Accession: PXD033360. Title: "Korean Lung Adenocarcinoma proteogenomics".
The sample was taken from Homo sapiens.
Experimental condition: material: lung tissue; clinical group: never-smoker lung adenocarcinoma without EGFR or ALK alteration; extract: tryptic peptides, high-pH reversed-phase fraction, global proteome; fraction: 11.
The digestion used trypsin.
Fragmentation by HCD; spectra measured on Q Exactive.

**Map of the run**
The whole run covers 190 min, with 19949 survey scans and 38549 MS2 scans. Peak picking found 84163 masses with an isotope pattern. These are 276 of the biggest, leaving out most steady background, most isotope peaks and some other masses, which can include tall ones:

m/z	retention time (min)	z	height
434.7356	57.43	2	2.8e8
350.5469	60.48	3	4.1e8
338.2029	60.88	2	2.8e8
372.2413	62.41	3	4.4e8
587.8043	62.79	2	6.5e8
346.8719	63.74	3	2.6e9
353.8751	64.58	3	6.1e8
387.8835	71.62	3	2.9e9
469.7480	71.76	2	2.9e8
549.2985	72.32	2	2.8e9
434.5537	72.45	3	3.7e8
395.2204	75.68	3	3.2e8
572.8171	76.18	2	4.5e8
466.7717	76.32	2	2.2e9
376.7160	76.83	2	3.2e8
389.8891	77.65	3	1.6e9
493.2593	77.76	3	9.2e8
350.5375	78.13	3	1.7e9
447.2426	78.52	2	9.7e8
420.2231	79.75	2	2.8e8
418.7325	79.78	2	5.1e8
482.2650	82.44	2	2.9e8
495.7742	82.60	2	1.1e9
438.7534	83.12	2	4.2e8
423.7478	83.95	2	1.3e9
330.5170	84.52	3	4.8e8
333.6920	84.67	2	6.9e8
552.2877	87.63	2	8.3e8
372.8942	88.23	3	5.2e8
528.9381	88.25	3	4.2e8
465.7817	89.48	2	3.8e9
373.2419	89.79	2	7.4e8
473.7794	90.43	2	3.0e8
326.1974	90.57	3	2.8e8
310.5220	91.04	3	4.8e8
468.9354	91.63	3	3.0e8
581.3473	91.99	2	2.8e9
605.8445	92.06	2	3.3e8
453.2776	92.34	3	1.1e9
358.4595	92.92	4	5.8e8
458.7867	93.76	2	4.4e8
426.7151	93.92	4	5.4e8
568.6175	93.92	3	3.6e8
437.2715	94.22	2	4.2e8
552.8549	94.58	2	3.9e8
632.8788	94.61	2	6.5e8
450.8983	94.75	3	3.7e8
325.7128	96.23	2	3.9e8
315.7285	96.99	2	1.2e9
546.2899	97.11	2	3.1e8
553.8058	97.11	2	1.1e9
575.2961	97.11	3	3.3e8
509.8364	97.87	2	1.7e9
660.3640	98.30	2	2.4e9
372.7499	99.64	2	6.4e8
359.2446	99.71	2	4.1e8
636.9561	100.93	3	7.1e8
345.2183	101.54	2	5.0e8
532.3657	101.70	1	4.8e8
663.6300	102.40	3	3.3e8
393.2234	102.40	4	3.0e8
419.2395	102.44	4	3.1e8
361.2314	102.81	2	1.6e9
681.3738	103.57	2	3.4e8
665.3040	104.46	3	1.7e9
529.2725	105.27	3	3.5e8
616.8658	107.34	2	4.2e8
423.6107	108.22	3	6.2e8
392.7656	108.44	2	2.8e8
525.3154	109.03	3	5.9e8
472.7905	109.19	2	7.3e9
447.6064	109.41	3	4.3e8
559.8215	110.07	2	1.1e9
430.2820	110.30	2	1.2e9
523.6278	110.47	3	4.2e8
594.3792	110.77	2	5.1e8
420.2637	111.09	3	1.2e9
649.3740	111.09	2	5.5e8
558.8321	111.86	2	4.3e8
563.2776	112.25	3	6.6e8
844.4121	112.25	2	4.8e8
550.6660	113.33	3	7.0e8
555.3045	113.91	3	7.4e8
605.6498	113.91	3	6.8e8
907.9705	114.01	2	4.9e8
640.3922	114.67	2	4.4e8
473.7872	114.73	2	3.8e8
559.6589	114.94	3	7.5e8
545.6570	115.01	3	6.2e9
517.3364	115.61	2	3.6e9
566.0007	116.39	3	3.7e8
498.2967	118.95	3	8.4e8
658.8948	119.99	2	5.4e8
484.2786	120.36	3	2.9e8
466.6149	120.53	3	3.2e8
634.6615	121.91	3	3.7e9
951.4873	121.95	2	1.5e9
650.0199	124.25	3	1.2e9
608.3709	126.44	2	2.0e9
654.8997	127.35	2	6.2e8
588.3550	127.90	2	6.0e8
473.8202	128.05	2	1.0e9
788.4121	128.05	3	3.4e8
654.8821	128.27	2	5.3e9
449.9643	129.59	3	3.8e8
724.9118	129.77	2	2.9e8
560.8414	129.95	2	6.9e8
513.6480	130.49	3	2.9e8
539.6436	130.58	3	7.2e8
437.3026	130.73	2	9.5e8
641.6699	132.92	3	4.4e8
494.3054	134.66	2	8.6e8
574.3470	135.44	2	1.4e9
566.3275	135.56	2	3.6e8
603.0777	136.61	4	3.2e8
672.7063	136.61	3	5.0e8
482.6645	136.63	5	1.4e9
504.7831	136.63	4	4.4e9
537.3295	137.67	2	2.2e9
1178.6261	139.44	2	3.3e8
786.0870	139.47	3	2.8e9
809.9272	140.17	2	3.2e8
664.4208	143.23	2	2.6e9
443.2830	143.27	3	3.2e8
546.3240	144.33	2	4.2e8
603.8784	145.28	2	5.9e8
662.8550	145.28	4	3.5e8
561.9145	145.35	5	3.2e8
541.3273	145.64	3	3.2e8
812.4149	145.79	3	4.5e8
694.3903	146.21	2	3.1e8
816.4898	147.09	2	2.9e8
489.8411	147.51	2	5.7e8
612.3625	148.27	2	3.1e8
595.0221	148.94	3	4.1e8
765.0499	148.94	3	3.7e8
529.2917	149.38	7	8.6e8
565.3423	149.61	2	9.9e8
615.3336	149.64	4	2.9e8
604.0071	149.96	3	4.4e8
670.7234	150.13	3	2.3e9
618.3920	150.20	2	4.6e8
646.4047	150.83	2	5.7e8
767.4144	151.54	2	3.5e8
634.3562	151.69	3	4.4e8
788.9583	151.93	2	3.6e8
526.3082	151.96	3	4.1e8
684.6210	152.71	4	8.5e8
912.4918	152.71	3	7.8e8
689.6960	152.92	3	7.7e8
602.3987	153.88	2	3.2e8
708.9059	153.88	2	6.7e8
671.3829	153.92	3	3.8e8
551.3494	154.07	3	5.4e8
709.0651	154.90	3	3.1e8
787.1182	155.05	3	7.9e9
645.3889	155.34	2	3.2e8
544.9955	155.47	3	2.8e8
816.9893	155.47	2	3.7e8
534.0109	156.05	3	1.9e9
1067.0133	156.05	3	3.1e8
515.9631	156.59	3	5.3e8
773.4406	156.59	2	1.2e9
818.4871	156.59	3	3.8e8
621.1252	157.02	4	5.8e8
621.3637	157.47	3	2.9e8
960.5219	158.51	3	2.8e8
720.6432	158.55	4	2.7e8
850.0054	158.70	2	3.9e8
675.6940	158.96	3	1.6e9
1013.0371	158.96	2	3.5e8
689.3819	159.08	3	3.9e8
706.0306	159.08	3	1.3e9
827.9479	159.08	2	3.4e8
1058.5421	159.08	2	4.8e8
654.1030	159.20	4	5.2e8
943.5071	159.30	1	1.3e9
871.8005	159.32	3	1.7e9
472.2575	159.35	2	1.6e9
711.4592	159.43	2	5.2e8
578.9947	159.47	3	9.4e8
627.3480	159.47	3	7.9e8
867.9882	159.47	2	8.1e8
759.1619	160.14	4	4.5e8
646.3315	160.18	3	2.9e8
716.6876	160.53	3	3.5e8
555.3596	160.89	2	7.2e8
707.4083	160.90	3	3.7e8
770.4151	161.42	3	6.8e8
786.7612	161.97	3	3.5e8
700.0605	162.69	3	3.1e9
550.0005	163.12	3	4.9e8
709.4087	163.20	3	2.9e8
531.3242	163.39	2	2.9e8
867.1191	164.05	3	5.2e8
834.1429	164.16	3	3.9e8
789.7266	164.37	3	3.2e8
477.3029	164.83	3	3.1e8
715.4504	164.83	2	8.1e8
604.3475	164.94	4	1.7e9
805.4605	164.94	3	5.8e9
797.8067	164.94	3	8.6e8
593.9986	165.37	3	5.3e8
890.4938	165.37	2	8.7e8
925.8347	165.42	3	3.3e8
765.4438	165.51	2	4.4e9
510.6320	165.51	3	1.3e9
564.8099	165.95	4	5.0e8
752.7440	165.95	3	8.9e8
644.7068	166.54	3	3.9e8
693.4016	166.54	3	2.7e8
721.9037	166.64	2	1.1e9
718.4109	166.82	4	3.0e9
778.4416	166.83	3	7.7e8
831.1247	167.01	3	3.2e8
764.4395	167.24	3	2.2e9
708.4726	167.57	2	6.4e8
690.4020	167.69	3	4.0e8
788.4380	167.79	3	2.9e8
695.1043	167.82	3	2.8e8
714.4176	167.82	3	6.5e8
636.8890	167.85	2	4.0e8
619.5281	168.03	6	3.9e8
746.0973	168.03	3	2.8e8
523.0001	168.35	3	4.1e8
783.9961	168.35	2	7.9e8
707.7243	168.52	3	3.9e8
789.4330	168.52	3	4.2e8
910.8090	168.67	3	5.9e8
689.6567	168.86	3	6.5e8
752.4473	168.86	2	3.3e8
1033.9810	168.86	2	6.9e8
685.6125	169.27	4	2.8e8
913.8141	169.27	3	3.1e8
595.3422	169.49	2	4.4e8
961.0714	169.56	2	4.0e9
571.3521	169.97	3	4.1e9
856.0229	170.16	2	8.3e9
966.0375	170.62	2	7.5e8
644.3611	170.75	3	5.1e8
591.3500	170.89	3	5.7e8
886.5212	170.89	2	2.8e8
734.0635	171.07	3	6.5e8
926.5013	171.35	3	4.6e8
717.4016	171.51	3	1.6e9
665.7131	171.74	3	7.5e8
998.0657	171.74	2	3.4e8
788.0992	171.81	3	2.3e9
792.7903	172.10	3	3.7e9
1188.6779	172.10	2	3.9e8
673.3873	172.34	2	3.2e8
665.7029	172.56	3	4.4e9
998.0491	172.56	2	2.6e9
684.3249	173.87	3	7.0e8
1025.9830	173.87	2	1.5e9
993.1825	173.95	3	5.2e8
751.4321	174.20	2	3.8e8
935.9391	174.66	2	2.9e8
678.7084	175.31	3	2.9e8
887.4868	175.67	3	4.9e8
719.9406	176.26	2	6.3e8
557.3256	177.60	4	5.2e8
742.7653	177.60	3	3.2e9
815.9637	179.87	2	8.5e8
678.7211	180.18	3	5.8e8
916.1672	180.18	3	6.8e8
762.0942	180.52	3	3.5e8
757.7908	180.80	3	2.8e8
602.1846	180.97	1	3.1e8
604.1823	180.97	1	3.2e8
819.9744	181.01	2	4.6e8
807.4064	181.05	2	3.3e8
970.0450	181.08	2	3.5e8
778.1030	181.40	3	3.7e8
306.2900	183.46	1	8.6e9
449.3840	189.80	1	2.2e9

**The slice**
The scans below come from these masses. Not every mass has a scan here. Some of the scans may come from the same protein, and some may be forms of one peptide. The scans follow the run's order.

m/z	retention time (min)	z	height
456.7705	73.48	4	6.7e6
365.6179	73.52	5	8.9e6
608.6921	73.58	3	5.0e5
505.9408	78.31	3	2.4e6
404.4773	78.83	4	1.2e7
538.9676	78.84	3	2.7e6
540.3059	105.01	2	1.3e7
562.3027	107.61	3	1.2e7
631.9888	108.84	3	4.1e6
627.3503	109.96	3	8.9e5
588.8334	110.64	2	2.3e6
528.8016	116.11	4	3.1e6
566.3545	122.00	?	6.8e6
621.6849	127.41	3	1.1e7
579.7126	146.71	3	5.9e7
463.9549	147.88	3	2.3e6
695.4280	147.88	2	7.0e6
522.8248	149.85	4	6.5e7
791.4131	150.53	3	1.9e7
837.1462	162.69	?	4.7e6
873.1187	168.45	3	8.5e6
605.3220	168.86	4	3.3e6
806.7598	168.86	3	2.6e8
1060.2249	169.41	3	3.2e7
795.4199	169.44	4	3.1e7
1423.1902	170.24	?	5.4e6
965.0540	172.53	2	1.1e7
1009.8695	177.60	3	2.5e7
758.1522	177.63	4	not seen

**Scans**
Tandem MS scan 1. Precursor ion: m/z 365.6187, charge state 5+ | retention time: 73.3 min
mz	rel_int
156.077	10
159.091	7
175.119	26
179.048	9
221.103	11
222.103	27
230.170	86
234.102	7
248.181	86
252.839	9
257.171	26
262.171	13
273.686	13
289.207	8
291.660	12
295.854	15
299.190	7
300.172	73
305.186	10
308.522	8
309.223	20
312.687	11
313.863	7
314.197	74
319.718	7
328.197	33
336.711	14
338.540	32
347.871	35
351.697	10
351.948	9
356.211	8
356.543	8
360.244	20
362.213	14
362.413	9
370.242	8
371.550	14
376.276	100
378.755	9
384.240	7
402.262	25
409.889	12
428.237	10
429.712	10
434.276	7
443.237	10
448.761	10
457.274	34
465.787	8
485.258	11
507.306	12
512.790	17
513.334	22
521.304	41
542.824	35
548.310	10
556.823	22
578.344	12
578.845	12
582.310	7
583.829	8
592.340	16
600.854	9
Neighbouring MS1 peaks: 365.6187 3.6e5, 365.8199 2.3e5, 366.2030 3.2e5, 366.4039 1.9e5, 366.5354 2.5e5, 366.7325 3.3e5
Match: [TMT6plex]-RRLEEQAAQHK[TMT6plex]
Confidence: 98%
From: Plectin (PLEC, Q15149)
What each peak is: 230.170 intact tag, 257.171 y2 2+, 262.171 b4 3+, 305.186 b5 3+, 312.687 y3-NH3 2+, 319.718 b3-NH3 2+, 347.871 b6 3+, 362.213 precursor-NH3 5+, 362.413 precursor-NH3 5+ M+1, 371.550 b7 3+, 376.276 y1, 384.240 b4-NH3 2+, 428.237 y9 3+, 448.761 b5-NH3 2+, 457.274 b5 2+, 512.790 b6-NH3 2+, 513.334 y2, 521.304 b6 2+, 548.310 b7-NH3 2+, 556.823 b7 2+, 583.829 b8-NH3 2+, 592.340 b8 2+

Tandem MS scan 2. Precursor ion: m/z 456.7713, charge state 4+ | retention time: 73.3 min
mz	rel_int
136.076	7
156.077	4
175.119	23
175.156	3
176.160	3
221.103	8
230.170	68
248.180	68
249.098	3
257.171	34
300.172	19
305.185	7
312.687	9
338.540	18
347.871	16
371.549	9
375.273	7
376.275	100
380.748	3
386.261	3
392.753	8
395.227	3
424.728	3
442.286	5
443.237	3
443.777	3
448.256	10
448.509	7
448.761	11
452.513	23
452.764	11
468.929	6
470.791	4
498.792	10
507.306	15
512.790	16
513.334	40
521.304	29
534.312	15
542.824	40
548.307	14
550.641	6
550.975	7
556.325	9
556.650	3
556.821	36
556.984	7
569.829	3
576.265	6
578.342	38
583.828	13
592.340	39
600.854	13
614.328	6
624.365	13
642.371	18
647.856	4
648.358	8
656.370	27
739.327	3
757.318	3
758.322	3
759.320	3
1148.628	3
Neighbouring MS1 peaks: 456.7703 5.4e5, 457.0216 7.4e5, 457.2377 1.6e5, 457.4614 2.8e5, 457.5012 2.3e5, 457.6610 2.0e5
The same neutral mass as scan 1, at another charge and at about the same time. Recurring here: that scan's b6 2+, b6 3+, b7 2+, b7 3+, b8 2+, y1, y2 and y2 2+.
Match: [TMT6plex]-RRLEEQAAQHK[TMT6plex]
Confidence: 98%
From: Plectin (PLEC, Q15149)
What each peak is: 230.170 intact tag, 257.171 y2 2+, 305.185 b5 3+, 312.687 y3-NH3 2+, 347.871 b6 3+, 371.549 b7 3+, 376.275 y1, 392.753 b4 2+, 395.227 b8 3+, 448.761 b5-NH3 2+, 452.513 precursor-NH3 4+, 452.764 precursor-NH3 4+ M+1, 512.790 b6-NH3 2+, 513.334 y2, 521.304 b6 2+, 548.307 b7-NH3 2+, 556.821 b7 2+, 583.828 b8-NH3 2+, 592.340 b8 2+, 624.365 y3-NH3, 647.856 b9-NH3 2+, 656.370 b9 2+

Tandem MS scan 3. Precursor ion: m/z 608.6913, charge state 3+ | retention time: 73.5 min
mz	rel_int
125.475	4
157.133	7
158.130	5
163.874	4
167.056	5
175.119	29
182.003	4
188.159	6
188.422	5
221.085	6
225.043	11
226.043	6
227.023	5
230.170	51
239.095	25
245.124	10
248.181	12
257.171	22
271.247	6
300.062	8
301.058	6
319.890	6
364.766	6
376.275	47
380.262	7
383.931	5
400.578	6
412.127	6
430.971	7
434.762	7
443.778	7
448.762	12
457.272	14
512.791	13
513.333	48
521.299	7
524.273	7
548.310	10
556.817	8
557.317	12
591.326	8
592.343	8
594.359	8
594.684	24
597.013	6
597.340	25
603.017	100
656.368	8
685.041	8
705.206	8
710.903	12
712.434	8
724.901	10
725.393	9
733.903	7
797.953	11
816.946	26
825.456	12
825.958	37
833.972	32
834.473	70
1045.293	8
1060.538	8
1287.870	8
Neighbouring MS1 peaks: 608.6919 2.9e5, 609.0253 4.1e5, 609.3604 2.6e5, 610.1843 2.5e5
Same neutral mass as scan 2, at another charge and at about the same time. The peaks in common include scan 2's b6 2+, b7 2+, b8 2+, b9 2+, y1, y2 and y2 2+.
Match: [TMT6plex]-RRLEEQAAQHK[TMT6plex]
Confidence: 98%
From: Plectin (PLEC, Q15149)
What each peak is: 230.170 intact tag, 257.171 y2 2+, 376.275 y1, 448.762 b5-NH3 2+, 457.272 b5 2+, 512.791 b6-NH3 2+, 513.333 y2, 521.299 b6 2+, 548.310 b7-NH3 2+, 556.817 b7 2+, 592.343 b8 2+, 603.017 precursor-NH3 3+, 656.368 b9 2+, 710.903 y10-H2O 2+, 712.434 y4, 724.901 b10 2+

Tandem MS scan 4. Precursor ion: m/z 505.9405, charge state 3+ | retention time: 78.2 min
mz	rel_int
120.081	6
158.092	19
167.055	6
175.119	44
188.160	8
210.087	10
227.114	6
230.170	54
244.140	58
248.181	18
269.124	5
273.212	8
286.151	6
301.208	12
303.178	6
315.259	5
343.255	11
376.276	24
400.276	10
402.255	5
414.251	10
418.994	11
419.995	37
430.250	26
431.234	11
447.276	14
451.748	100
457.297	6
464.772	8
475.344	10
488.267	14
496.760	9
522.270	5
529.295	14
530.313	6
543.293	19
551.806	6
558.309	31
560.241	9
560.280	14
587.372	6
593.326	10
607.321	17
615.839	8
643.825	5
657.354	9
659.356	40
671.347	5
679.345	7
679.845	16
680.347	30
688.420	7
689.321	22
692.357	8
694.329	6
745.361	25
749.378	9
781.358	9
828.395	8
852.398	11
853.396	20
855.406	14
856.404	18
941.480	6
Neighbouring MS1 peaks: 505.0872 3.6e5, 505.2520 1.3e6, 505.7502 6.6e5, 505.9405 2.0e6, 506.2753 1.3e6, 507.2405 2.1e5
Match: [TMT6plex]-AQ[Deamidated]QLREEQQR
Confidence: 98%
From: Plectin (PLEC, Q15149)
What each peak is: 158.092 y1-NH3, 175.119 y1, 230.170 intact tag, 273.212 a1, 286.151 y2-NH3, 301.208 b1, 303.178 y2, 402.255 a2, 414.251 b5 2+, 430.250 b2, 431.234 y3, 530.313 a3, 543.293 b7 2+, 558.309 b3, 560.280 y4, 607.321 b8 2+, 671.347 b9 2+, 689.321 y5, 828.395 y6-NH3, 941.480 y7-NH3

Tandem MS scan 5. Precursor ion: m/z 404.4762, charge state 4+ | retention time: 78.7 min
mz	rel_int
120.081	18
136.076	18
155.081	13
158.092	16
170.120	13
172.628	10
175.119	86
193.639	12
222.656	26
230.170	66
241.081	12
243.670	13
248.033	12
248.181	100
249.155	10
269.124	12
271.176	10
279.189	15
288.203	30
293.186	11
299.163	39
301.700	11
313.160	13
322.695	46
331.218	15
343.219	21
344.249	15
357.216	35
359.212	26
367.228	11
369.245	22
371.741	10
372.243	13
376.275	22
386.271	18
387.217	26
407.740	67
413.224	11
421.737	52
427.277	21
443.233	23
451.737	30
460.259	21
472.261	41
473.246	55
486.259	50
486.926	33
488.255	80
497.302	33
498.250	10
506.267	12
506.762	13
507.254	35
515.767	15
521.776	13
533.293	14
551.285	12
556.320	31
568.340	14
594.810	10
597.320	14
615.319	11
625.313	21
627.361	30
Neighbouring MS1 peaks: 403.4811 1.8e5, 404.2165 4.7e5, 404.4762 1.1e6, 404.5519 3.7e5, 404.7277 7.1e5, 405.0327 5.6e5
Match: [TMT6plex]-RQAQEEAERLR
Confidence: 99%
From: Plectin (PLEC, Q15149)
What each peak is: 158.092 y1-NH3, 175.119 y1, 193.639 b1 2+, 222.656 y3 2+, 230.170 intact tag, 249.155 b2-NH3 2+, 271.176 y2-NH3, 288.203 y2, 293.186 b3 2+, 322.695 y5 2+, 357.216 b4 2+, 386.271 b1, 387.217 y6 2+, 413.224 b5-NH3 2+, 421.737 b5 2+, 427.277 y3-NH3, 443.233 b9 3+, 451.737 y7 2+, 486.259 b6 2+, 497.302 b2-NH3, 506.762 y8-H2O 2+, 507.254 y8-NH3 2+, 515.767 y8 2+, 521.776 b7 2+, 551.285 y9 2+, 556.320 y4-NH3, 568.340 b3-NH3, 615.319 y10 2+, 627.361 y5-NH3

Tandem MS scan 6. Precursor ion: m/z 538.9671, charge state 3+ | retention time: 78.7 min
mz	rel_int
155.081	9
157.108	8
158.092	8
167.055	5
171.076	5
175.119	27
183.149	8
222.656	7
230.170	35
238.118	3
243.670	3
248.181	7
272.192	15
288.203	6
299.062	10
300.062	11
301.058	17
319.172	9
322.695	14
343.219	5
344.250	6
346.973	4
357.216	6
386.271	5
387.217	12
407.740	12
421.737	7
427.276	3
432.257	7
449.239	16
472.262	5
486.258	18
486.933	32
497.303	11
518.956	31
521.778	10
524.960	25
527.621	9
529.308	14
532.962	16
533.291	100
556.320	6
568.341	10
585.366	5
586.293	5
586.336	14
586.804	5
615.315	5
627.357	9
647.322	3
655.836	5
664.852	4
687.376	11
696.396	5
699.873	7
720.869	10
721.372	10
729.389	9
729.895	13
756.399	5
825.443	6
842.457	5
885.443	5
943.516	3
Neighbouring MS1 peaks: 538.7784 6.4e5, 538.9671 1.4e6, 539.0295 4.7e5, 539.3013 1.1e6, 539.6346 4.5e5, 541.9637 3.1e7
Same neutral mass as scan 5, in a different charge state and at about the same time. The peaks in common include scan 5's b6 2+, b7 2+, y1, y2, y3 2+, y5 2+, y6 2+ and y10 2+.
Match: [TMT6plex]-RQAQEEAERLR
Confidence: 99%
From: Plectin (PLEC, Q15149)
What each peak is: 157.108 y1-H2O, 158.092 y1-NH3, 175.119 y1, 222.656 y3 2+, 230.170 intact tag, 288.203 y2, 322.695 y5 2+, 357.216 b4 2+, 386.271 b1, 387.217 y6 2+, 421.737 b5 2+, 427.276 y3-NH3, 486.258 b6 2+, 497.303 b2-NH3, 521.778 b7 2+, 532.962 precursor-H2O 3+, 533.291 precursor-NH3 3+, 556.320 y4-NH3, 568.341 b3-NH3, 585.366 b3, 586.293 b8 2+, 615.315 y10 2+, 627.357 y5-NH3, 655.836 b9-NH3 2+, 696.396 b4-NH3, 756.399 y6-NH3, 825.443 b5-NH3, 885.443 y7-NH3

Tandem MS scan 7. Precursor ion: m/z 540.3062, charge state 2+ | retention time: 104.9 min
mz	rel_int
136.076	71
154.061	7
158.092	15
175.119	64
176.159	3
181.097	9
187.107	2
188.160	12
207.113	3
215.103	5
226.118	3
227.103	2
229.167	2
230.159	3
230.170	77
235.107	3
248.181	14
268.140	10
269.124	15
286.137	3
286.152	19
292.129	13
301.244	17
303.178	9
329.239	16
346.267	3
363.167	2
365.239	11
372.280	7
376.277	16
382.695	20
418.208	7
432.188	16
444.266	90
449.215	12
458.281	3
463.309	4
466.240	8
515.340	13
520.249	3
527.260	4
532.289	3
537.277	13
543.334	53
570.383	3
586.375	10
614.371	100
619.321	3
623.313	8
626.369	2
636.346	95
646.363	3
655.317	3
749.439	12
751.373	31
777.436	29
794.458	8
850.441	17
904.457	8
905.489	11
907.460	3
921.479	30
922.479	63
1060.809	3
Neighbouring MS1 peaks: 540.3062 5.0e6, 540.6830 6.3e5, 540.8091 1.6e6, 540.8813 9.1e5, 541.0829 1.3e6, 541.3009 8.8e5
Match: [TMT6plex]-VDVAYQR
Confidence: 99%
From: Plectin (PLEC, Q15149) (or a close relative)
What each peak is: 136.076 Y immonium, 158.092 y1-NH3, 175.119 y1, 187.107 internal DV-CO, 207.113 internal AY-CO, 215.103 internal DV, 230.170 intact tag, 235.107 internal AY, 286.137 internal DVA, 286.152 y2-NH3, 292.129 internal YQ, 301.244 a1, 303.178 y2, 329.239 b1, 363.167 internal AYQ, 444.266 b2, 449.215 y3-NH3, 466.240 y3, 515.340 a3, 520.249 y4-NH3, 537.277 y4, 543.334 b3, 586.375 a4, 614.371 b4, 619.321 y5-NH3, 636.346 y5, 749.439 a5, 751.373 y6, 777.436 b5, 905.489 b6

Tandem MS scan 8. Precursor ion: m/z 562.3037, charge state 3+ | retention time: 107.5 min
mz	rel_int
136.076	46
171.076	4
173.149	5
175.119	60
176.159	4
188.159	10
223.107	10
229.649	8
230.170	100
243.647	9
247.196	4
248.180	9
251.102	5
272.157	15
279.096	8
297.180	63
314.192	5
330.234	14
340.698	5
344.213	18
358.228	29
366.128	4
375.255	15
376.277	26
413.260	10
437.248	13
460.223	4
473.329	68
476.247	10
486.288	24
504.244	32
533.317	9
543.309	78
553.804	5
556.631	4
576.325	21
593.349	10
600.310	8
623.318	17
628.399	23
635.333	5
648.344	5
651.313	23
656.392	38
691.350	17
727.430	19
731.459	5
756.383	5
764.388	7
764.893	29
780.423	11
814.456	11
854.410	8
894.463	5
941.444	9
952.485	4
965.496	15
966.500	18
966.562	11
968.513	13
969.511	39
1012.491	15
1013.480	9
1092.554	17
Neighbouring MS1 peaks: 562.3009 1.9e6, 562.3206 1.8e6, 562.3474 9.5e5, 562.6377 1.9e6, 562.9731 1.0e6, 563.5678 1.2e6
Match: [TMT6plex]-QQGLASYDYVRR
Confidence: 99%
From: Plectin (PLEC, Q15149)
What each peak is: 136.076 Y immonium, 175.119 y1, 223.107 internal SY-CO, 230.170 intact tag, 251.102 internal SY, 279.096 internal YD, 297.180 y4 2+, 314.192 y2-NH3, 330.234 a1, 358.228 b1, 366.128 internal SYD, 413.260 y3-NH3, 486.288 b2, 543.309 b3, 556.631 precursor-NH3 3+, 576.325 y4-NH3, 593.349 y4, 600.310 y10 2+, 628.399 a4, 656.392 b4, 691.350 y5-NH3, 727.430 b5, 814.456 b6, 854.410 y6-NH3, 941.444 y7-NH3, 1012.491 y8-NH3, 1092.554 b8

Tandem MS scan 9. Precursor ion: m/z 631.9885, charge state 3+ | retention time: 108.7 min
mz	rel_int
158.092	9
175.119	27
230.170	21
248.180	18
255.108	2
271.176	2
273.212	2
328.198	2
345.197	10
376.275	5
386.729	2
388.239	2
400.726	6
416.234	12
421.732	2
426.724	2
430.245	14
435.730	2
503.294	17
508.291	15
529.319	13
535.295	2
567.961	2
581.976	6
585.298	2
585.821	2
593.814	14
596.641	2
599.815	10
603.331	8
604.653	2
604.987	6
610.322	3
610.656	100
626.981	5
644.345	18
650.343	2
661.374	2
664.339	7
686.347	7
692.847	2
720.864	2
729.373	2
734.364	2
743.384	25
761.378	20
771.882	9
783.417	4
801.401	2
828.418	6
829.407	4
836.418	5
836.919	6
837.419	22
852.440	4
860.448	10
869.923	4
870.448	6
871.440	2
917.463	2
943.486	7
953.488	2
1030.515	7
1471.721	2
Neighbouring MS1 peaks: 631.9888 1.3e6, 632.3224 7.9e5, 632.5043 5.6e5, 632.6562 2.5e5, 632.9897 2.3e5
Match: [TMT6plex]-DALDRSM[Oxidation]VEEGTGLR
Confidence: 99%
From: Plectin (PLEC, Q15149)
What each peak is: 158.092 y1-NH3, 175.119 y1, 230.170 intact tag, 271.176 y2-NH3, 328.198 y3-NH3, 345.197 b1, 388.239 a2, 400.726 b5 2+, 416.234 b2, 435.730 b6-NH3 2+, 503.294 y5, 529.319 b3, 610.656 precursor-CH4SO 3+, 644.345 b4, 761.378 y7, 783.417 b5-NH3, 860.448 y8, 870.448 b6-NH3, 943.486 y9-CH4SO, 1030.515 y10-CH4SO

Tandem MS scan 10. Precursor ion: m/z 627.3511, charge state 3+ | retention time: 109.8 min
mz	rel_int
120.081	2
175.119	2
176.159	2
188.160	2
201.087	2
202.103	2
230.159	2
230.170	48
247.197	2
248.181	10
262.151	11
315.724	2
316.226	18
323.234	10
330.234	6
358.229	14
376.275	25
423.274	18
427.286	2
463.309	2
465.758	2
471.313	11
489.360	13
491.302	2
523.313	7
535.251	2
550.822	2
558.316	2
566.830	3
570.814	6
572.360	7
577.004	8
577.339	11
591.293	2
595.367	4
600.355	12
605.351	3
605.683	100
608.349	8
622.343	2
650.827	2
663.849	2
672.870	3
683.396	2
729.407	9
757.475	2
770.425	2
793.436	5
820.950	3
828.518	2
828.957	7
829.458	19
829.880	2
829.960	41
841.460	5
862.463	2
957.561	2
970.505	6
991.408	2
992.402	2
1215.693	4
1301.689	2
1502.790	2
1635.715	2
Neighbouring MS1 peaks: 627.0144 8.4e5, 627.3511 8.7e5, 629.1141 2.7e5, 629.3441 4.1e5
Match: [TMT6plex]-QLEM[Oxidation]SAEAERLK[TMT6plex] picked at isotope +1
Confidence: 99%
From: Plectin (PLEC, Q15149)
What each peak is: 230.170 intact tag, 323.234 y3 2+, 330.234 a1, 358.229 b1, 376.275 y1, 423.274 y5 2+, 471.313 b2, 489.360 y2, 523.313 y7 2+, 558.316 y8-NH3 2+, 566.830 y8 2+, 572.360 a3, 600.355 b3, 605.683 precursor-CH4SO 3+, 683.396 b4-CH4SO, 757.475 y4-NH3, 770.425 b5-CH4SO, 828.518 y5-NH3, 841.460 b6-CH4SO, 957.561 y6-NH3, 970.505 b7-CH4SO, 1215.693 y9-CH4SO

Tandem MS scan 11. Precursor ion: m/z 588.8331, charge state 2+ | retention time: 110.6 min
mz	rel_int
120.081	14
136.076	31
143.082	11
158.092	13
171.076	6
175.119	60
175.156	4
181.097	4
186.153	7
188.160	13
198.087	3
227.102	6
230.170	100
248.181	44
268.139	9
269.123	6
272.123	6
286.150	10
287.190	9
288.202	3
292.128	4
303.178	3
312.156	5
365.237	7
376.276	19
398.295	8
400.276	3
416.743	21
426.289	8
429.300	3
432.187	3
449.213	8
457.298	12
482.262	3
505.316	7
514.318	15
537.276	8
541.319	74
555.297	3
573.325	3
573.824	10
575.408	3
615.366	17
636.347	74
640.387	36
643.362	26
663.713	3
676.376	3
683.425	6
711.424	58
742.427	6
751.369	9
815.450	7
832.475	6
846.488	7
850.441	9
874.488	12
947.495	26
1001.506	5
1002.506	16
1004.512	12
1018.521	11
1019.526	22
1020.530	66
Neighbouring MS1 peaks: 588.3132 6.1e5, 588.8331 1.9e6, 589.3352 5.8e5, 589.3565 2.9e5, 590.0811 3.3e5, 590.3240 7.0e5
Compared with scan 7, this peptide measures about 97.05 Da heavier. The peaks in common include that scan's y1, y2, y4, y5 and y6. Shifted by that mass: scan 7's b1 to 426.289 (b2 here), b2 to 541.319 (b3 here), b3 to 640.387 (b4 here), b4 to 711.424 (b5 here), b5 to 874.488 (b6 here).
Match: [TMT6plex]-PVDVAYQR
Confidence: 99%
From: Plectin (PLEC, Q15149) (or a close relative)
What each peak is: 136.076 Y immonium, 158.092 y1-NH3, 175.119 y1, 230.170 intact tag, 286.150 y2-NH3, 292.128 internal YQ, 303.178 y2, 398.295 a2, 426.289 b2, 449.213 y3-NH3, 537.276 y4, 541.319 b3, 636.347 y5, 640.387 b4, 683.425 a5, 711.424 b5, 751.369 y6, 846.488 a6, 850.441 y7, 874.488 b6

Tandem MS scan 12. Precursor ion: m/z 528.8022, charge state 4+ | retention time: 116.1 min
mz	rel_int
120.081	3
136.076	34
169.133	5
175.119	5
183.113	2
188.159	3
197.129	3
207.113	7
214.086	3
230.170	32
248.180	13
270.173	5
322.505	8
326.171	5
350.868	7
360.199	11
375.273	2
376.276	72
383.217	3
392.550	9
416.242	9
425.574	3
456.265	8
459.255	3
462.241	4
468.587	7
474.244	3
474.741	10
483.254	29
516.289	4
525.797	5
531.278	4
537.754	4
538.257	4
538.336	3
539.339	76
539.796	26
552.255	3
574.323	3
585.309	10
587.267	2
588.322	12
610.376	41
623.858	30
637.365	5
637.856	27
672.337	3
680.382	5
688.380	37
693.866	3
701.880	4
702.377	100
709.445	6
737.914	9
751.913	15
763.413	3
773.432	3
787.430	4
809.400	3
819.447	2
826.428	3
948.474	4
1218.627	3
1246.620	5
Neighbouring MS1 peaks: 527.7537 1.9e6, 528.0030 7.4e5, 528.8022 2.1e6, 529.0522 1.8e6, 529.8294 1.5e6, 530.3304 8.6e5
Match: [TMT6plex]-PEESHRLPVEVAYK[TMT6plex]
Confidence: 99%
From: Plectin (PLEC, Q15149)
What each peak is: 136.076 Y immonium, 169.133 internal PV-CO, 197.129 internal PV, 230.170 intact tag, 270.173 y2 2+, 322.505 b6 3+, 326.171 internal PVE, 360.199 b7 3+, 376.276 y1, 392.550 b8 3+, 425.574 b9 3+, 456.265 b2, 468.587 b10 3+, 474.244 b6-H2O 2+, 474.741 b6-NH3 2+, 483.254 b6 2+, 531.278 b7-NH3 2+, 539.339 y2, 539.796 b7 2+, 585.309 b3, 588.322 b8 2+, 610.376 y3, 637.856 b9 2+, 672.337 b4, 693.866 b10-NH3 2+, 702.377 b10 2+, 709.445 y4, 751.913 b11 2+, 787.430 b12 2+, 809.400 b5, 948.474 b6-NH3

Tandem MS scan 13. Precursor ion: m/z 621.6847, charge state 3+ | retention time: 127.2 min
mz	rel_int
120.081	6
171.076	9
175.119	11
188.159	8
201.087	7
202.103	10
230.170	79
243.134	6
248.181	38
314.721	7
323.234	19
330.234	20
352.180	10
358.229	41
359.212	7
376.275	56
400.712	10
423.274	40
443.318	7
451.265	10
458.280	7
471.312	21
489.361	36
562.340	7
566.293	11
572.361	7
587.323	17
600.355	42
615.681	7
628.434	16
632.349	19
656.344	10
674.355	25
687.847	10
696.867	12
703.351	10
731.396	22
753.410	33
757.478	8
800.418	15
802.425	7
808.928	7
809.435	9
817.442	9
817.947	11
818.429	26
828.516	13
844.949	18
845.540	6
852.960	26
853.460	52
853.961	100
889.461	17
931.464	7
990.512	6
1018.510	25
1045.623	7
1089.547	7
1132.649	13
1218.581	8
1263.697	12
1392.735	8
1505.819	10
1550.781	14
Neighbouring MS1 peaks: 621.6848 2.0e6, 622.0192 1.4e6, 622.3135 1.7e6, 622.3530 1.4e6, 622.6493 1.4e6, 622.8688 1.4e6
Match: [TMT6plex]-QLEMSAEAERLK[TMT6plex]
Confidence: 99%
From: Plectin (PLEC, Q15149)
What each peak is: 201.087 internal AE, 230.170 intact tag, 243.134 internal LE, 314.721 y3-NH3 2+, 323.234 y3 2+, 330.234 a1, 358.229 b1, 376.275 y1, 423.274 y5 2+, 443.318 a2, 471.312 b2, 489.361 y2, 572.361 a3, 600.355 b3, 615.681 precursor-H2O 3+, 628.434 y3-NH3, 632.349 y9 2+, 687.847 b10 2+, 696.867 y10 2+, 731.396 b4, 753.410 y11 2+, 757.478 y4-NH3, 800.418 b5-H2O, 818.429 b5, 828.516 y5-NH3, 845.540 y5, 889.461 b6, 990.512 a7, 1018.510 b7, 1045.623 y7, 1089.547 b8, 1132.649 y8, 1218.581 b9, 1263.697 y9, 1392.735 y10, 1505.819 y11

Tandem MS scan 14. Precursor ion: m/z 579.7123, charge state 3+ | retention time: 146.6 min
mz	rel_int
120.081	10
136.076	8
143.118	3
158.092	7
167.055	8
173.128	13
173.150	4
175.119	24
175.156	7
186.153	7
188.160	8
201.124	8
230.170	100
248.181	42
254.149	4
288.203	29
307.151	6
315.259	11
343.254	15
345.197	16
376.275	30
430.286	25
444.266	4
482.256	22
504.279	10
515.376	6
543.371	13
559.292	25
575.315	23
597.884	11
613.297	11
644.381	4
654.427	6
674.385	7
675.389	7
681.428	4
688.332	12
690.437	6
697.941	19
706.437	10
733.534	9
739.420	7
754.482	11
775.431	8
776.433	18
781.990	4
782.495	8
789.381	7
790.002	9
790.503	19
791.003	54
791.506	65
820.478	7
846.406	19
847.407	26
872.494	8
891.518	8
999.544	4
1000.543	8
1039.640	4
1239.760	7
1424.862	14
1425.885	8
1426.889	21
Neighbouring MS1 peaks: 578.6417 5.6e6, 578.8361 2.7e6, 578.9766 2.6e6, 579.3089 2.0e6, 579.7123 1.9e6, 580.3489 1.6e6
Match: [TMT6plex]-LSIYNALK[TMT6plex]K[TMT6plex]
Confidence: 99%
From: Plectin (PLEC, Q15149)
What each peak is: 136.076 Y immonium, 230.170 intact tag, 315.259 a1, 343.254 b1, 376.275 y1, 430.286 b2, 515.376 a3, 543.371 b3, 597.884 y6 2+, 654.427 y7 2+, 681.428 b8 2+, 697.941 y8 2+, 706.437 b4, 733.534 y2, 820.478 b5, 891.518 b6

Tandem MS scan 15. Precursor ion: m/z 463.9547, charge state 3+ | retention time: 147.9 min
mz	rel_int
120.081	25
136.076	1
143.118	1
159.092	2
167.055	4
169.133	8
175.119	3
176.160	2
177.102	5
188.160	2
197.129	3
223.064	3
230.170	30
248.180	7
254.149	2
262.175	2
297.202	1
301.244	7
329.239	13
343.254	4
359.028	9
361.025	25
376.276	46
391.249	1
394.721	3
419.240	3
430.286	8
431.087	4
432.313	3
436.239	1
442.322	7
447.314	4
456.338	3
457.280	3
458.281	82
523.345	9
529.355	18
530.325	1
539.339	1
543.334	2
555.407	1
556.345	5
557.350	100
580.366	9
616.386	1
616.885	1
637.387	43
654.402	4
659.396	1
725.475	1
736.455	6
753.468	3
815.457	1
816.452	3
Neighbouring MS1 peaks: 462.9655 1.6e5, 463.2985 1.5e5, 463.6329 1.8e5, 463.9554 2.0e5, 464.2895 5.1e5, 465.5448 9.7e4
Match: [TMT6plex]-VEVPVGGFK[TMT6plex]
Confidence: 99%
From: Plectin (PLEC, Q15149)
What each peak is: 120.081 F immonium, 169.133 internal VP-CO, 197.129 internal VP, 230.170 intact tag, 254.149 internal PVG, 262.175 y2 2+, 301.244 a1, 329.239 b1, 376.276 y1, 430.286 a2, 458.281 b2, 523.345 y2, 529.355 a3, 539.339 b3-H2O, 557.350 b3, 580.366 y3, 637.387 y4, 654.402 b4, 725.475 a5, 736.455 y5, 753.468 b5

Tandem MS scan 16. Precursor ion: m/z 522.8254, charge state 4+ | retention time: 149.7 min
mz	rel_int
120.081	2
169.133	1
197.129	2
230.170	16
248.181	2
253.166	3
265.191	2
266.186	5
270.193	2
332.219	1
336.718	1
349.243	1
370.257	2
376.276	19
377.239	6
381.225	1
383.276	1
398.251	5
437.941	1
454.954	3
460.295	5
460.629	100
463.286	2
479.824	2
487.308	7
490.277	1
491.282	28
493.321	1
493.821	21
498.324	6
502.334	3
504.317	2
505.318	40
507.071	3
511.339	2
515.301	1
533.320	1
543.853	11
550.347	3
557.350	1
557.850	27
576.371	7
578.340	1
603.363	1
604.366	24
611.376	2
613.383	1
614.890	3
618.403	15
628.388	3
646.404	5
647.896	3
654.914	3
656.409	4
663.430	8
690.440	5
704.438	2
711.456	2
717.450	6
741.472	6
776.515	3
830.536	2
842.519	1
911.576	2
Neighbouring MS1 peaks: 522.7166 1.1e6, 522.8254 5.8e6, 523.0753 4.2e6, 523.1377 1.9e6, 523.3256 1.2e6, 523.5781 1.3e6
Match: not identified

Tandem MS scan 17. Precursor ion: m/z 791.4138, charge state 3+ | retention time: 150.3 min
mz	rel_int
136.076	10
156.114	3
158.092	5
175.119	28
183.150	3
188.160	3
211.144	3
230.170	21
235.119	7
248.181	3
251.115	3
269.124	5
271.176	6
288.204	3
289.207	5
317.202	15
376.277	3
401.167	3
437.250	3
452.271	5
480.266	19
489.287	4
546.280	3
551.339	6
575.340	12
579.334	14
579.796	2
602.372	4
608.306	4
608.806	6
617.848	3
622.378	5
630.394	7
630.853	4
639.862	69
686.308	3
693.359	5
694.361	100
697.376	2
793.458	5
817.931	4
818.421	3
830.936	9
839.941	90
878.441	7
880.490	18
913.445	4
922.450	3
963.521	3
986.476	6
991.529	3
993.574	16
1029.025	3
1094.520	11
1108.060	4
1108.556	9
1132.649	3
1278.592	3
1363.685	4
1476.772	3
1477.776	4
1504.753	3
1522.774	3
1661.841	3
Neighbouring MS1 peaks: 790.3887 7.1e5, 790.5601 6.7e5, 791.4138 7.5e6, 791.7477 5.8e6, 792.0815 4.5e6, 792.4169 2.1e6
Match: [TMT6plex]-SYVDPSTDERLSYTQLLR
Confidence: 99%
From: Plectin (PLEC, Q15149)
What each peak is: 136.076 Y immonium, 158.092 y1-NH3, 175.119 y1, 230.170 intact tag, 271.176 y2-NH3, 288.204 y2, 289.207 a1, 317.202 b1, 401.167 internal DPST, 452.271 a2, 480.266 b2, 551.339 a3, 575.340 y9 2+, 579.334 b3, 630.394 y5, 630.853 y10-H2O 2+, 639.862 y10 2+, 686.308 internal PSTDER, 694.361 b4, 697.376 y11 2+, 793.458 y6, 830.936 y14-H2O 2+, 839.941 y14 2+, 878.441 b6, 880.490 y7, 913.445 b14-H2O 2+, 922.450 b14 2+, 986.476 b15 2+, 993.574 y8, 1094.520 b8, 1132.649 y9-NH3, 1476.772 y12-H2O, 1477.776 y12-NH3, 1661.841 y14-NH3

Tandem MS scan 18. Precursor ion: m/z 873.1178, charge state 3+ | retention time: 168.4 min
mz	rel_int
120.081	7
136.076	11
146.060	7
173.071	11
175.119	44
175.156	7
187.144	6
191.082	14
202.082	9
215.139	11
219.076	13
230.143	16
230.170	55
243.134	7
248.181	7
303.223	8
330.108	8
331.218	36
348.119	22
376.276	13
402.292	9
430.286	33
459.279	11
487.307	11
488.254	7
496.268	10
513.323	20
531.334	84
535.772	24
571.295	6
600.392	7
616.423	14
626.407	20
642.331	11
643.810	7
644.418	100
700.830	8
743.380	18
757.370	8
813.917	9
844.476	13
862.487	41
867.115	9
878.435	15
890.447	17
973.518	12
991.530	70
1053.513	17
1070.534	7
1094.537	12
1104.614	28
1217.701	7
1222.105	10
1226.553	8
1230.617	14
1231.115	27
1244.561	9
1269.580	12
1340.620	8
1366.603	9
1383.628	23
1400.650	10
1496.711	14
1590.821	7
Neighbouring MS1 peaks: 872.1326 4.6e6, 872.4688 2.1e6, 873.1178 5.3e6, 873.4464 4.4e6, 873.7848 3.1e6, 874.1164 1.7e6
Match: [TMT6plex]-TVTIW[Dioxidation]EIINSEYFTAEQRR
Confidence: 90%
From: Plectin (PLEC, Q15149)
What each peak is: 120.081 F immonium, 136.076 Y immonium, 175.119 y1, 187.144 internal TI-CO, 202.082 internal NS, 215.139 internal TI, 230.143 y3 2+, 230.170 intact tag, 243.134 internal EI, 303.223 a1, 330.108 internal W[Dioxidation]E-H2O, 331.218 b1, 348.119 internal W[Dioxidation]E, 402.292 a2, 430.286 b2, 459.279 y3, 513.323 b3-H2O, 531.334 b3, 535.772 y8 2+, 571.295 y4-NH3, 616.423 a4, 626.407 b4-H2O, 642.331 y5-NH3, 643.810 y10 2+, 644.418 b4, 700.830 y11 2+, 743.380 y6-NH3, 757.370 y12 2+, 813.917 y13 2+, 844.476 b5-H2O, 862.487 b5, 867.115 precursor-H2O 3+, 878.435 y14 2+, 890.447 y7-NH3, 973.518 b6-H2O, 991.530 b6, 1053.513 y8-NH3, 1070.534 y8, 1094.537 y17 2+, 1104.614 b7, 1217.701 b8, 1269.580 y10-NH3, 1383.628 y11-NH3, 1400.650 y11, 1496.711 y12-NH3

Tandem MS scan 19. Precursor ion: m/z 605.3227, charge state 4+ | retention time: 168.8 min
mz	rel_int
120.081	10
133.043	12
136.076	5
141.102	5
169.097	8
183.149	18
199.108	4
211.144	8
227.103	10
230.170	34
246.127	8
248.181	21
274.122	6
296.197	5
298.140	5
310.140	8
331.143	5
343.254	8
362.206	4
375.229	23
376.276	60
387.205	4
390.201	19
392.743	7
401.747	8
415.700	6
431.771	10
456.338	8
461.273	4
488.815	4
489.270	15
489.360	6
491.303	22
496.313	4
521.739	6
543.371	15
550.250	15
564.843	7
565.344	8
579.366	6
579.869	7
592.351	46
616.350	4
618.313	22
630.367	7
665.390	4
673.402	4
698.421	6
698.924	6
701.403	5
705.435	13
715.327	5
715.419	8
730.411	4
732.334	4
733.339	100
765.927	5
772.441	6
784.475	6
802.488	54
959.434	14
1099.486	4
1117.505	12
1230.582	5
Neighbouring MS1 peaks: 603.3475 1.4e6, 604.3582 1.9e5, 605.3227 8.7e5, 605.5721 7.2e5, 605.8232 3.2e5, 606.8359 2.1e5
Match: [TMT6plex]-C[Carbamidomethyl]VEDPETGLC[Carbamidomethyl]LLPLTDK[TMT6plex]
Confidence: 99%
From: Plectin (PLEC, Q15149)
What each peak is: 133.043 C(cam) immonium, 183.149 internal LP-CO, 199.108 internal PE-CO, 211.144 internal LP, 227.103 internal PE, 230.170 intact tag, 246.127 internal LC[Carbamidomethyl]-CO, 274.122 internal LC[Carbamidomethyl], 331.143 internal GLC[Carbamidomethyl], 362.206 a1, 376.276 y1, 387.205 internal LC[Carbamidomethyl]L, 390.201 b1, 392.743 y5-H2O 2+, 401.747 y5 2+, 461.273 a2, 489.270 b2, 491.303 y2, 592.351 y3, 618.313 b3, 705.435 y4, 715.327 b4-H2O, 733.339 b4, 784.475 y5-H2O, 802.488 y5, 959.434 b6, 1099.486 b8-H2O, 1117.505 b8, 1230.582 b9

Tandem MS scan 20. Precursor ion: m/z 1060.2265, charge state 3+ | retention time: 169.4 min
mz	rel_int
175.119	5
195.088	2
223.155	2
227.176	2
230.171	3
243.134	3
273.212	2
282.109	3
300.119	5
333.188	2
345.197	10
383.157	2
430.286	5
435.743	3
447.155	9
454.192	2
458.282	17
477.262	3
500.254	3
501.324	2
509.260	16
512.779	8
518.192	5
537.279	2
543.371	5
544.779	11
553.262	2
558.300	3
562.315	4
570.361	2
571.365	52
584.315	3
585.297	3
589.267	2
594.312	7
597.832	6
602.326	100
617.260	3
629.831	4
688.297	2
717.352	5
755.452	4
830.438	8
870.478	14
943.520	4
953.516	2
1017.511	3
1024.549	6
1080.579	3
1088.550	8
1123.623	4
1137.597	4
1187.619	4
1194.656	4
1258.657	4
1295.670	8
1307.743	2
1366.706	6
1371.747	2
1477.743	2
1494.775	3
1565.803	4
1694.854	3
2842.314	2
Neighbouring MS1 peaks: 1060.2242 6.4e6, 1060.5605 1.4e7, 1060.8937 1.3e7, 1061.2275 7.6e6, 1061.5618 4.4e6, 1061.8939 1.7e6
Match: [TMT6plex]-DLLPSDM[Oxidation]AVALLEAQAGTGHIIDPATSAR
Confidence: 99%
From: Plectin (PLEC, Q15149)
What each peak is: 175.119 y1, 195.088 internal GH, 227.176 internal LL, 230.171 intact tag, 243.134 internal LE, 282.109 internal PSD-H2O, 300.119 internal PSD, 333.188 y3, 345.197 b1, 430.286 a2, 447.155 internal PSDM[Oxidation], 458.282 b2, 518.192 internal PSDM[Oxidation]A, 543.371 a3, 571.365 b3, 584.315 y6-H2O, 585.297 y6-NH3, 602.326 y6, 617.260 internal PSDM[Oxidation]AV, 717.352 y7, 755.452 b5, 830.438 y8, 870.478 b6, 943.520 y9, 953.516 b7-CH4SO, 1017.511 b7, 1024.549 b8-CH4SO, 1080.579 y10, 1088.550 b8, 1123.623 b9-CH4SO, 1137.597 y11, 1187.619 b9, 1194.656 b10-CH4SO, 1258.657 b10, 1295.670 y13, 1307.743 b11-CH4SO, 1366.706 y14, 1371.747 b11, 1477.743 y15-NH3, 1494.775 y15, 1565.803 y16, 1694.854 y17

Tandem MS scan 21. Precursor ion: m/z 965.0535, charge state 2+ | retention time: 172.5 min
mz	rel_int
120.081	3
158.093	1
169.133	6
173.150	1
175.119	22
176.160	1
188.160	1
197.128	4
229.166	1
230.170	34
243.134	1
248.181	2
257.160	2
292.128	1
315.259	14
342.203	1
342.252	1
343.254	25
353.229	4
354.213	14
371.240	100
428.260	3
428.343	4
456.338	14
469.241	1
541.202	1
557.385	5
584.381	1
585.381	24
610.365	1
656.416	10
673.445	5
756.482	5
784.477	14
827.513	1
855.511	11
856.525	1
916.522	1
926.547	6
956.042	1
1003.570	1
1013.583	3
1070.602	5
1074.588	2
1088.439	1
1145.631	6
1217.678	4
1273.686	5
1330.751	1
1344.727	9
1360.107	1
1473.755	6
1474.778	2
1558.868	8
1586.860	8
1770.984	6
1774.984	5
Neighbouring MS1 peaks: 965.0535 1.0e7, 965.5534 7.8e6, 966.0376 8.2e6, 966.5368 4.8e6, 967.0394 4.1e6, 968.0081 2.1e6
Match: [TMT6plex]-LLEAQAASGFLLDPVR
Confidence: 99%
From: Plectin (PLEC, Q15149)
What each peak is: 120.081 F immonium, 158.093 y1-NH3, 169.133 internal PV-CO, 175.119 y1, 197.128 internal PV, 230.170 intact tag, 243.134 internal LE, 257.160 y2-NH3, 292.128 internal SGF, 315.259 a1, 342.203 internal LLD, 343.254 b1, 353.229 y3-H2O, 354.213 y3-NH3, 371.240 y3, 428.343 a2, 456.338 b2, 469.241 y4-NH3, 557.385 a3, 585.381 b3, 656.416 b4, 756.482 a5, 784.477 b5, 827.513 a6, 855.511 b6, 916.522 y8, 926.547 b7, 956.042 precursor-H2O 2+, 1013.583 b8, 1070.602 b9, 1074.588 y10, 1145.631 y11, 1217.678 b10, 1273.686 y12, 1330.751 b11, 1344.727 y13, 1473.755 y14, 1558.868 b13, 1586.860 y15

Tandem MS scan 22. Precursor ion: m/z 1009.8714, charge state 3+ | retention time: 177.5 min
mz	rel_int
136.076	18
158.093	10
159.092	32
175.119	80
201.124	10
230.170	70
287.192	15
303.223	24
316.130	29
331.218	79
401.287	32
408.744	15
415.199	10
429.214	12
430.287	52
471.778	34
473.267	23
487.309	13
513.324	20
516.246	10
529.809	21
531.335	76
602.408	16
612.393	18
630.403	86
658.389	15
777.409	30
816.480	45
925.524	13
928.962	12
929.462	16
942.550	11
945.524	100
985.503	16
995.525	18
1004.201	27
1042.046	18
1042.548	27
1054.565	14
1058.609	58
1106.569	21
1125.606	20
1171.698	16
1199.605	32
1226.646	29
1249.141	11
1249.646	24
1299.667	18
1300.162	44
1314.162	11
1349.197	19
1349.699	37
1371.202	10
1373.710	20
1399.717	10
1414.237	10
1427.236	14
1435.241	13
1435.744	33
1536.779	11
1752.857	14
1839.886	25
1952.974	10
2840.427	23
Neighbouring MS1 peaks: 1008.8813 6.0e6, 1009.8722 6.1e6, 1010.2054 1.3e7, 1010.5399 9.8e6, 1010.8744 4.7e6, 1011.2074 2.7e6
Match: [TMT6plex]-TVTVWELISSEYFTAEQRQELLR
Confidence: 99%
From: Plectin (PLEC, Q15149)
What each peak is: 136.076 Y immonium, 158.093 y1-NH3, 159.092 W immonium, 175.119 y1, 201.124 internal VT, 230.170 intact tag, 303.223 a1, 316.130 internal WE, 331.218 b1, 401.287 y3, 415.199 internal VWE, 429.214 internal WEL, 430.287 b2, 471.778 y7 2+, 513.324 b3-H2O, 516.246 internal TVWE, 531.335 b3, 602.408 a4, 612.393 b4-H2O, 630.403 b4, 658.389 y5, 777.409 y12 2+, 816.480 b5, 925.524 y7-NH3, 928.962 y15 2+, 929.462 y15 2+ M+1, 942.550 y7, 945.524 b6, 985.503 y16 2+, 1004.201 precursor-NH3 3+, 1042.046 y17 2+, 1042.548 y17 2+ M+1, 1054.565 y8-NH3, 1058.609 b7, 1106.569 y18 2+, 1125.606 y9-NH3, 1171.698 b8, 1199.605 y19 2+, 1226.646 y10-NH3, 1249.141 y20 2+, 1249.646 b19 2+, 1299.667 y21 2+, 1300.162 y21 2+ M+1, 1314.162 b20 2+, 1349.197 y22 2+, 1349.699 y22 2+ M+1, 1373.710 y11-NH3, 1427.236 b22 2+, 1536.779 y12-NH3, 1752.857 y14-NH3, 1839.886 y15-NH3, 1952.974 y16-NH3

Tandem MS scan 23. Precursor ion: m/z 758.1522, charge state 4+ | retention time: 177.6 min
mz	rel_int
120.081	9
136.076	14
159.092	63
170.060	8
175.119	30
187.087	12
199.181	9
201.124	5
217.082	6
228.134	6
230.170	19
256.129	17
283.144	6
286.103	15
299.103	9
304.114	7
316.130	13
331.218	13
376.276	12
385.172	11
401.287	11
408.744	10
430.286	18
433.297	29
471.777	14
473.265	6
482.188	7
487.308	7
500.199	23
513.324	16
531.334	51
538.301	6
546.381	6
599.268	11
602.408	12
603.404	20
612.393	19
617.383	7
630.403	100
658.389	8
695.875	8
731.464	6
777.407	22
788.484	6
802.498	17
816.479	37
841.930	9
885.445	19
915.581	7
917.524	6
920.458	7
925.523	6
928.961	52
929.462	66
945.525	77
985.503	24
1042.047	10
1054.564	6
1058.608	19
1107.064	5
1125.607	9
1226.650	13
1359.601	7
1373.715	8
Match: [TMT6plex]-TVTVWELISSEYFTAEQRQELLR picked at isotope +2
Confidence: 90%
From: Plectin (PLEC, Q15149)
What each peak is: 120.081 F immonium, 136.076 Y immonium, 159.092 W immonium, 175.119 y1, 201.124 internal VT, 217.082 internal SE, 230.170 intact tag, 286.103 internal SSE-H2O, 304.114 internal SSE, 316.130 internal WE, 331.218 b1, 401.287 y3, 430.286 b2, 471.777 y7 2+, 513.324 b3-H2O, 531.334 b3, 602.408 a4, 612.393 b4-H2O, 630.403 b4, 658.389 y5, 695.875 y11 2+, 777.407 y12 2+, 788.484 a5, 816.479 b5, 841.930 y13 2+, 885.445 y14 2+, 917.524 a6, 925.523 y7-NH3, 928.961 y15 2+, 929.462 y15 2+ M+1, 945.525 b6, 985.503 y16 2+, 1042.047 y17 2+, 1054.564 y8-NH3, 1058.608 b7, 1125.607 y9-NH3, 1226.650 y10-NH3, 1373.715 y11-NH3

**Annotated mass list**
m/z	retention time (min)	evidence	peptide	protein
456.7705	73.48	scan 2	[TMT6plex]-RRLEEQAAQHK[TMT6plex]	PLEC
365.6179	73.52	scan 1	[TMT6plex]-RRLEEQAAQHK[TMT6plex]	PLEC
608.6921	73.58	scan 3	[TMT6plex]-RRLEEQAAQHK[TMT6plex]	PLEC
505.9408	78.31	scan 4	[TMT6plex]-AQ[Deamidated]QLREEQQR	PLEC
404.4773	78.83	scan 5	[TMT6plex]-RQAQEEAERLR	PLEC
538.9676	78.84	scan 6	[TMT6plex]-RQAQEEAERLR	PLEC
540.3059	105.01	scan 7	[TMT6plex]-VDVAYQR	PLEC (or a close relative)
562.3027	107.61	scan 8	[TMT6plex]-QQGLASYDYVRR	PLEC
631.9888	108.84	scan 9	[TMT6plex]-DALDRSM[Oxidation]VEEGTGLR	PLEC
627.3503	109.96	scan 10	[TMT6plex]-QLEM[Oxidation]SAEAERLK[TMT6plex] picked at isotope +1	PLEC
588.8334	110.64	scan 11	[TMT6plex]-PVDVAYQR	PLEC (or a close relative)
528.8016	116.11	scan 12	[TMT6plex]-PEESHRLPVEVAYK[TMT6plex]	PLEC
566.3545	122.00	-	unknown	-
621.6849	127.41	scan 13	[TMT6plex]-QLEMSAEAERLK[TMT6plex]	PLEC
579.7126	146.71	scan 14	[TMT6plex]-LSIYNALK[TMT6plex]K[TMT6plex]	PLEC
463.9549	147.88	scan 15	[TMT6plex]-VEVPVGGFK[TMT6plex]	PLEC
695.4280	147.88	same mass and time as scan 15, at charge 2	[TMT6plex]-VEVPVGGFK[TMT6plex]	PLEC
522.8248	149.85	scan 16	unknown	-
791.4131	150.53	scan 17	[TMT6plex]-SYVDPSTDERLSYTQLLR	PLEC
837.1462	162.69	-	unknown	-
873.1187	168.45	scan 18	[TMT6plex]-TVTIW[Dioxidation]EIINSEYFTAEQRR	PLEC
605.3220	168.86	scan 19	[TMT6plex]-C[Carbamidomethyl]VEDPETGLC[Carbamidomethyl]LLPLTDK[TMT6plex]	PLEC
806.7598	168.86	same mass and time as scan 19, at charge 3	[TMT6plex]-C[Carbamidomethyl]VEDPETGLC[Carbamidomethyl]LLPLTDK[TMT6plex]	PLEC
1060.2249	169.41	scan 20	[TMT6plex]-DLLPSDM[Oxidation]AVALLEAQAGTGHIIDPATSAR	PLEC
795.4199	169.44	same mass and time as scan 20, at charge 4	[TMT6plex]-DLLPSDM[Oxidation]AVALLEAQAGTGHIIDPATSAR	PLEC
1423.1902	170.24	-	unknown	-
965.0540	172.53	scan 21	[TMT6plex]-LLEAQAASGFLLDPVR	PLEC
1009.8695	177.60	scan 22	[TMT6plex]-TVTVWELISSEYFTAEQRQELLR	PLEC
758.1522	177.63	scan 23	[TMT6plex]-TVTVWELISSEYFTAEQRQELLR picked at isotope +2	PLEC

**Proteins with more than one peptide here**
- Scans 1, 2, 3, 4, 5, 6, 7, 8, 9, 10, 11, 12, 13, 14, 15, 17, 18, 19, 20, 21, 22 and 23: 17 peptides of Plectin (PLEC, Q15149). These scans cover residues 1627-1637, 2015-2025, 2512-2523, 2664-2673, 2866-2881, 3008-3024, 3058-3076, 3175-3212, 3376-3384, 3387-3409, 3621-3628, 3771-3782, 3982-3999, 4192-4205 and 4585-4599 of its 4684 residues. 2 of the peptides could also come from a close relative.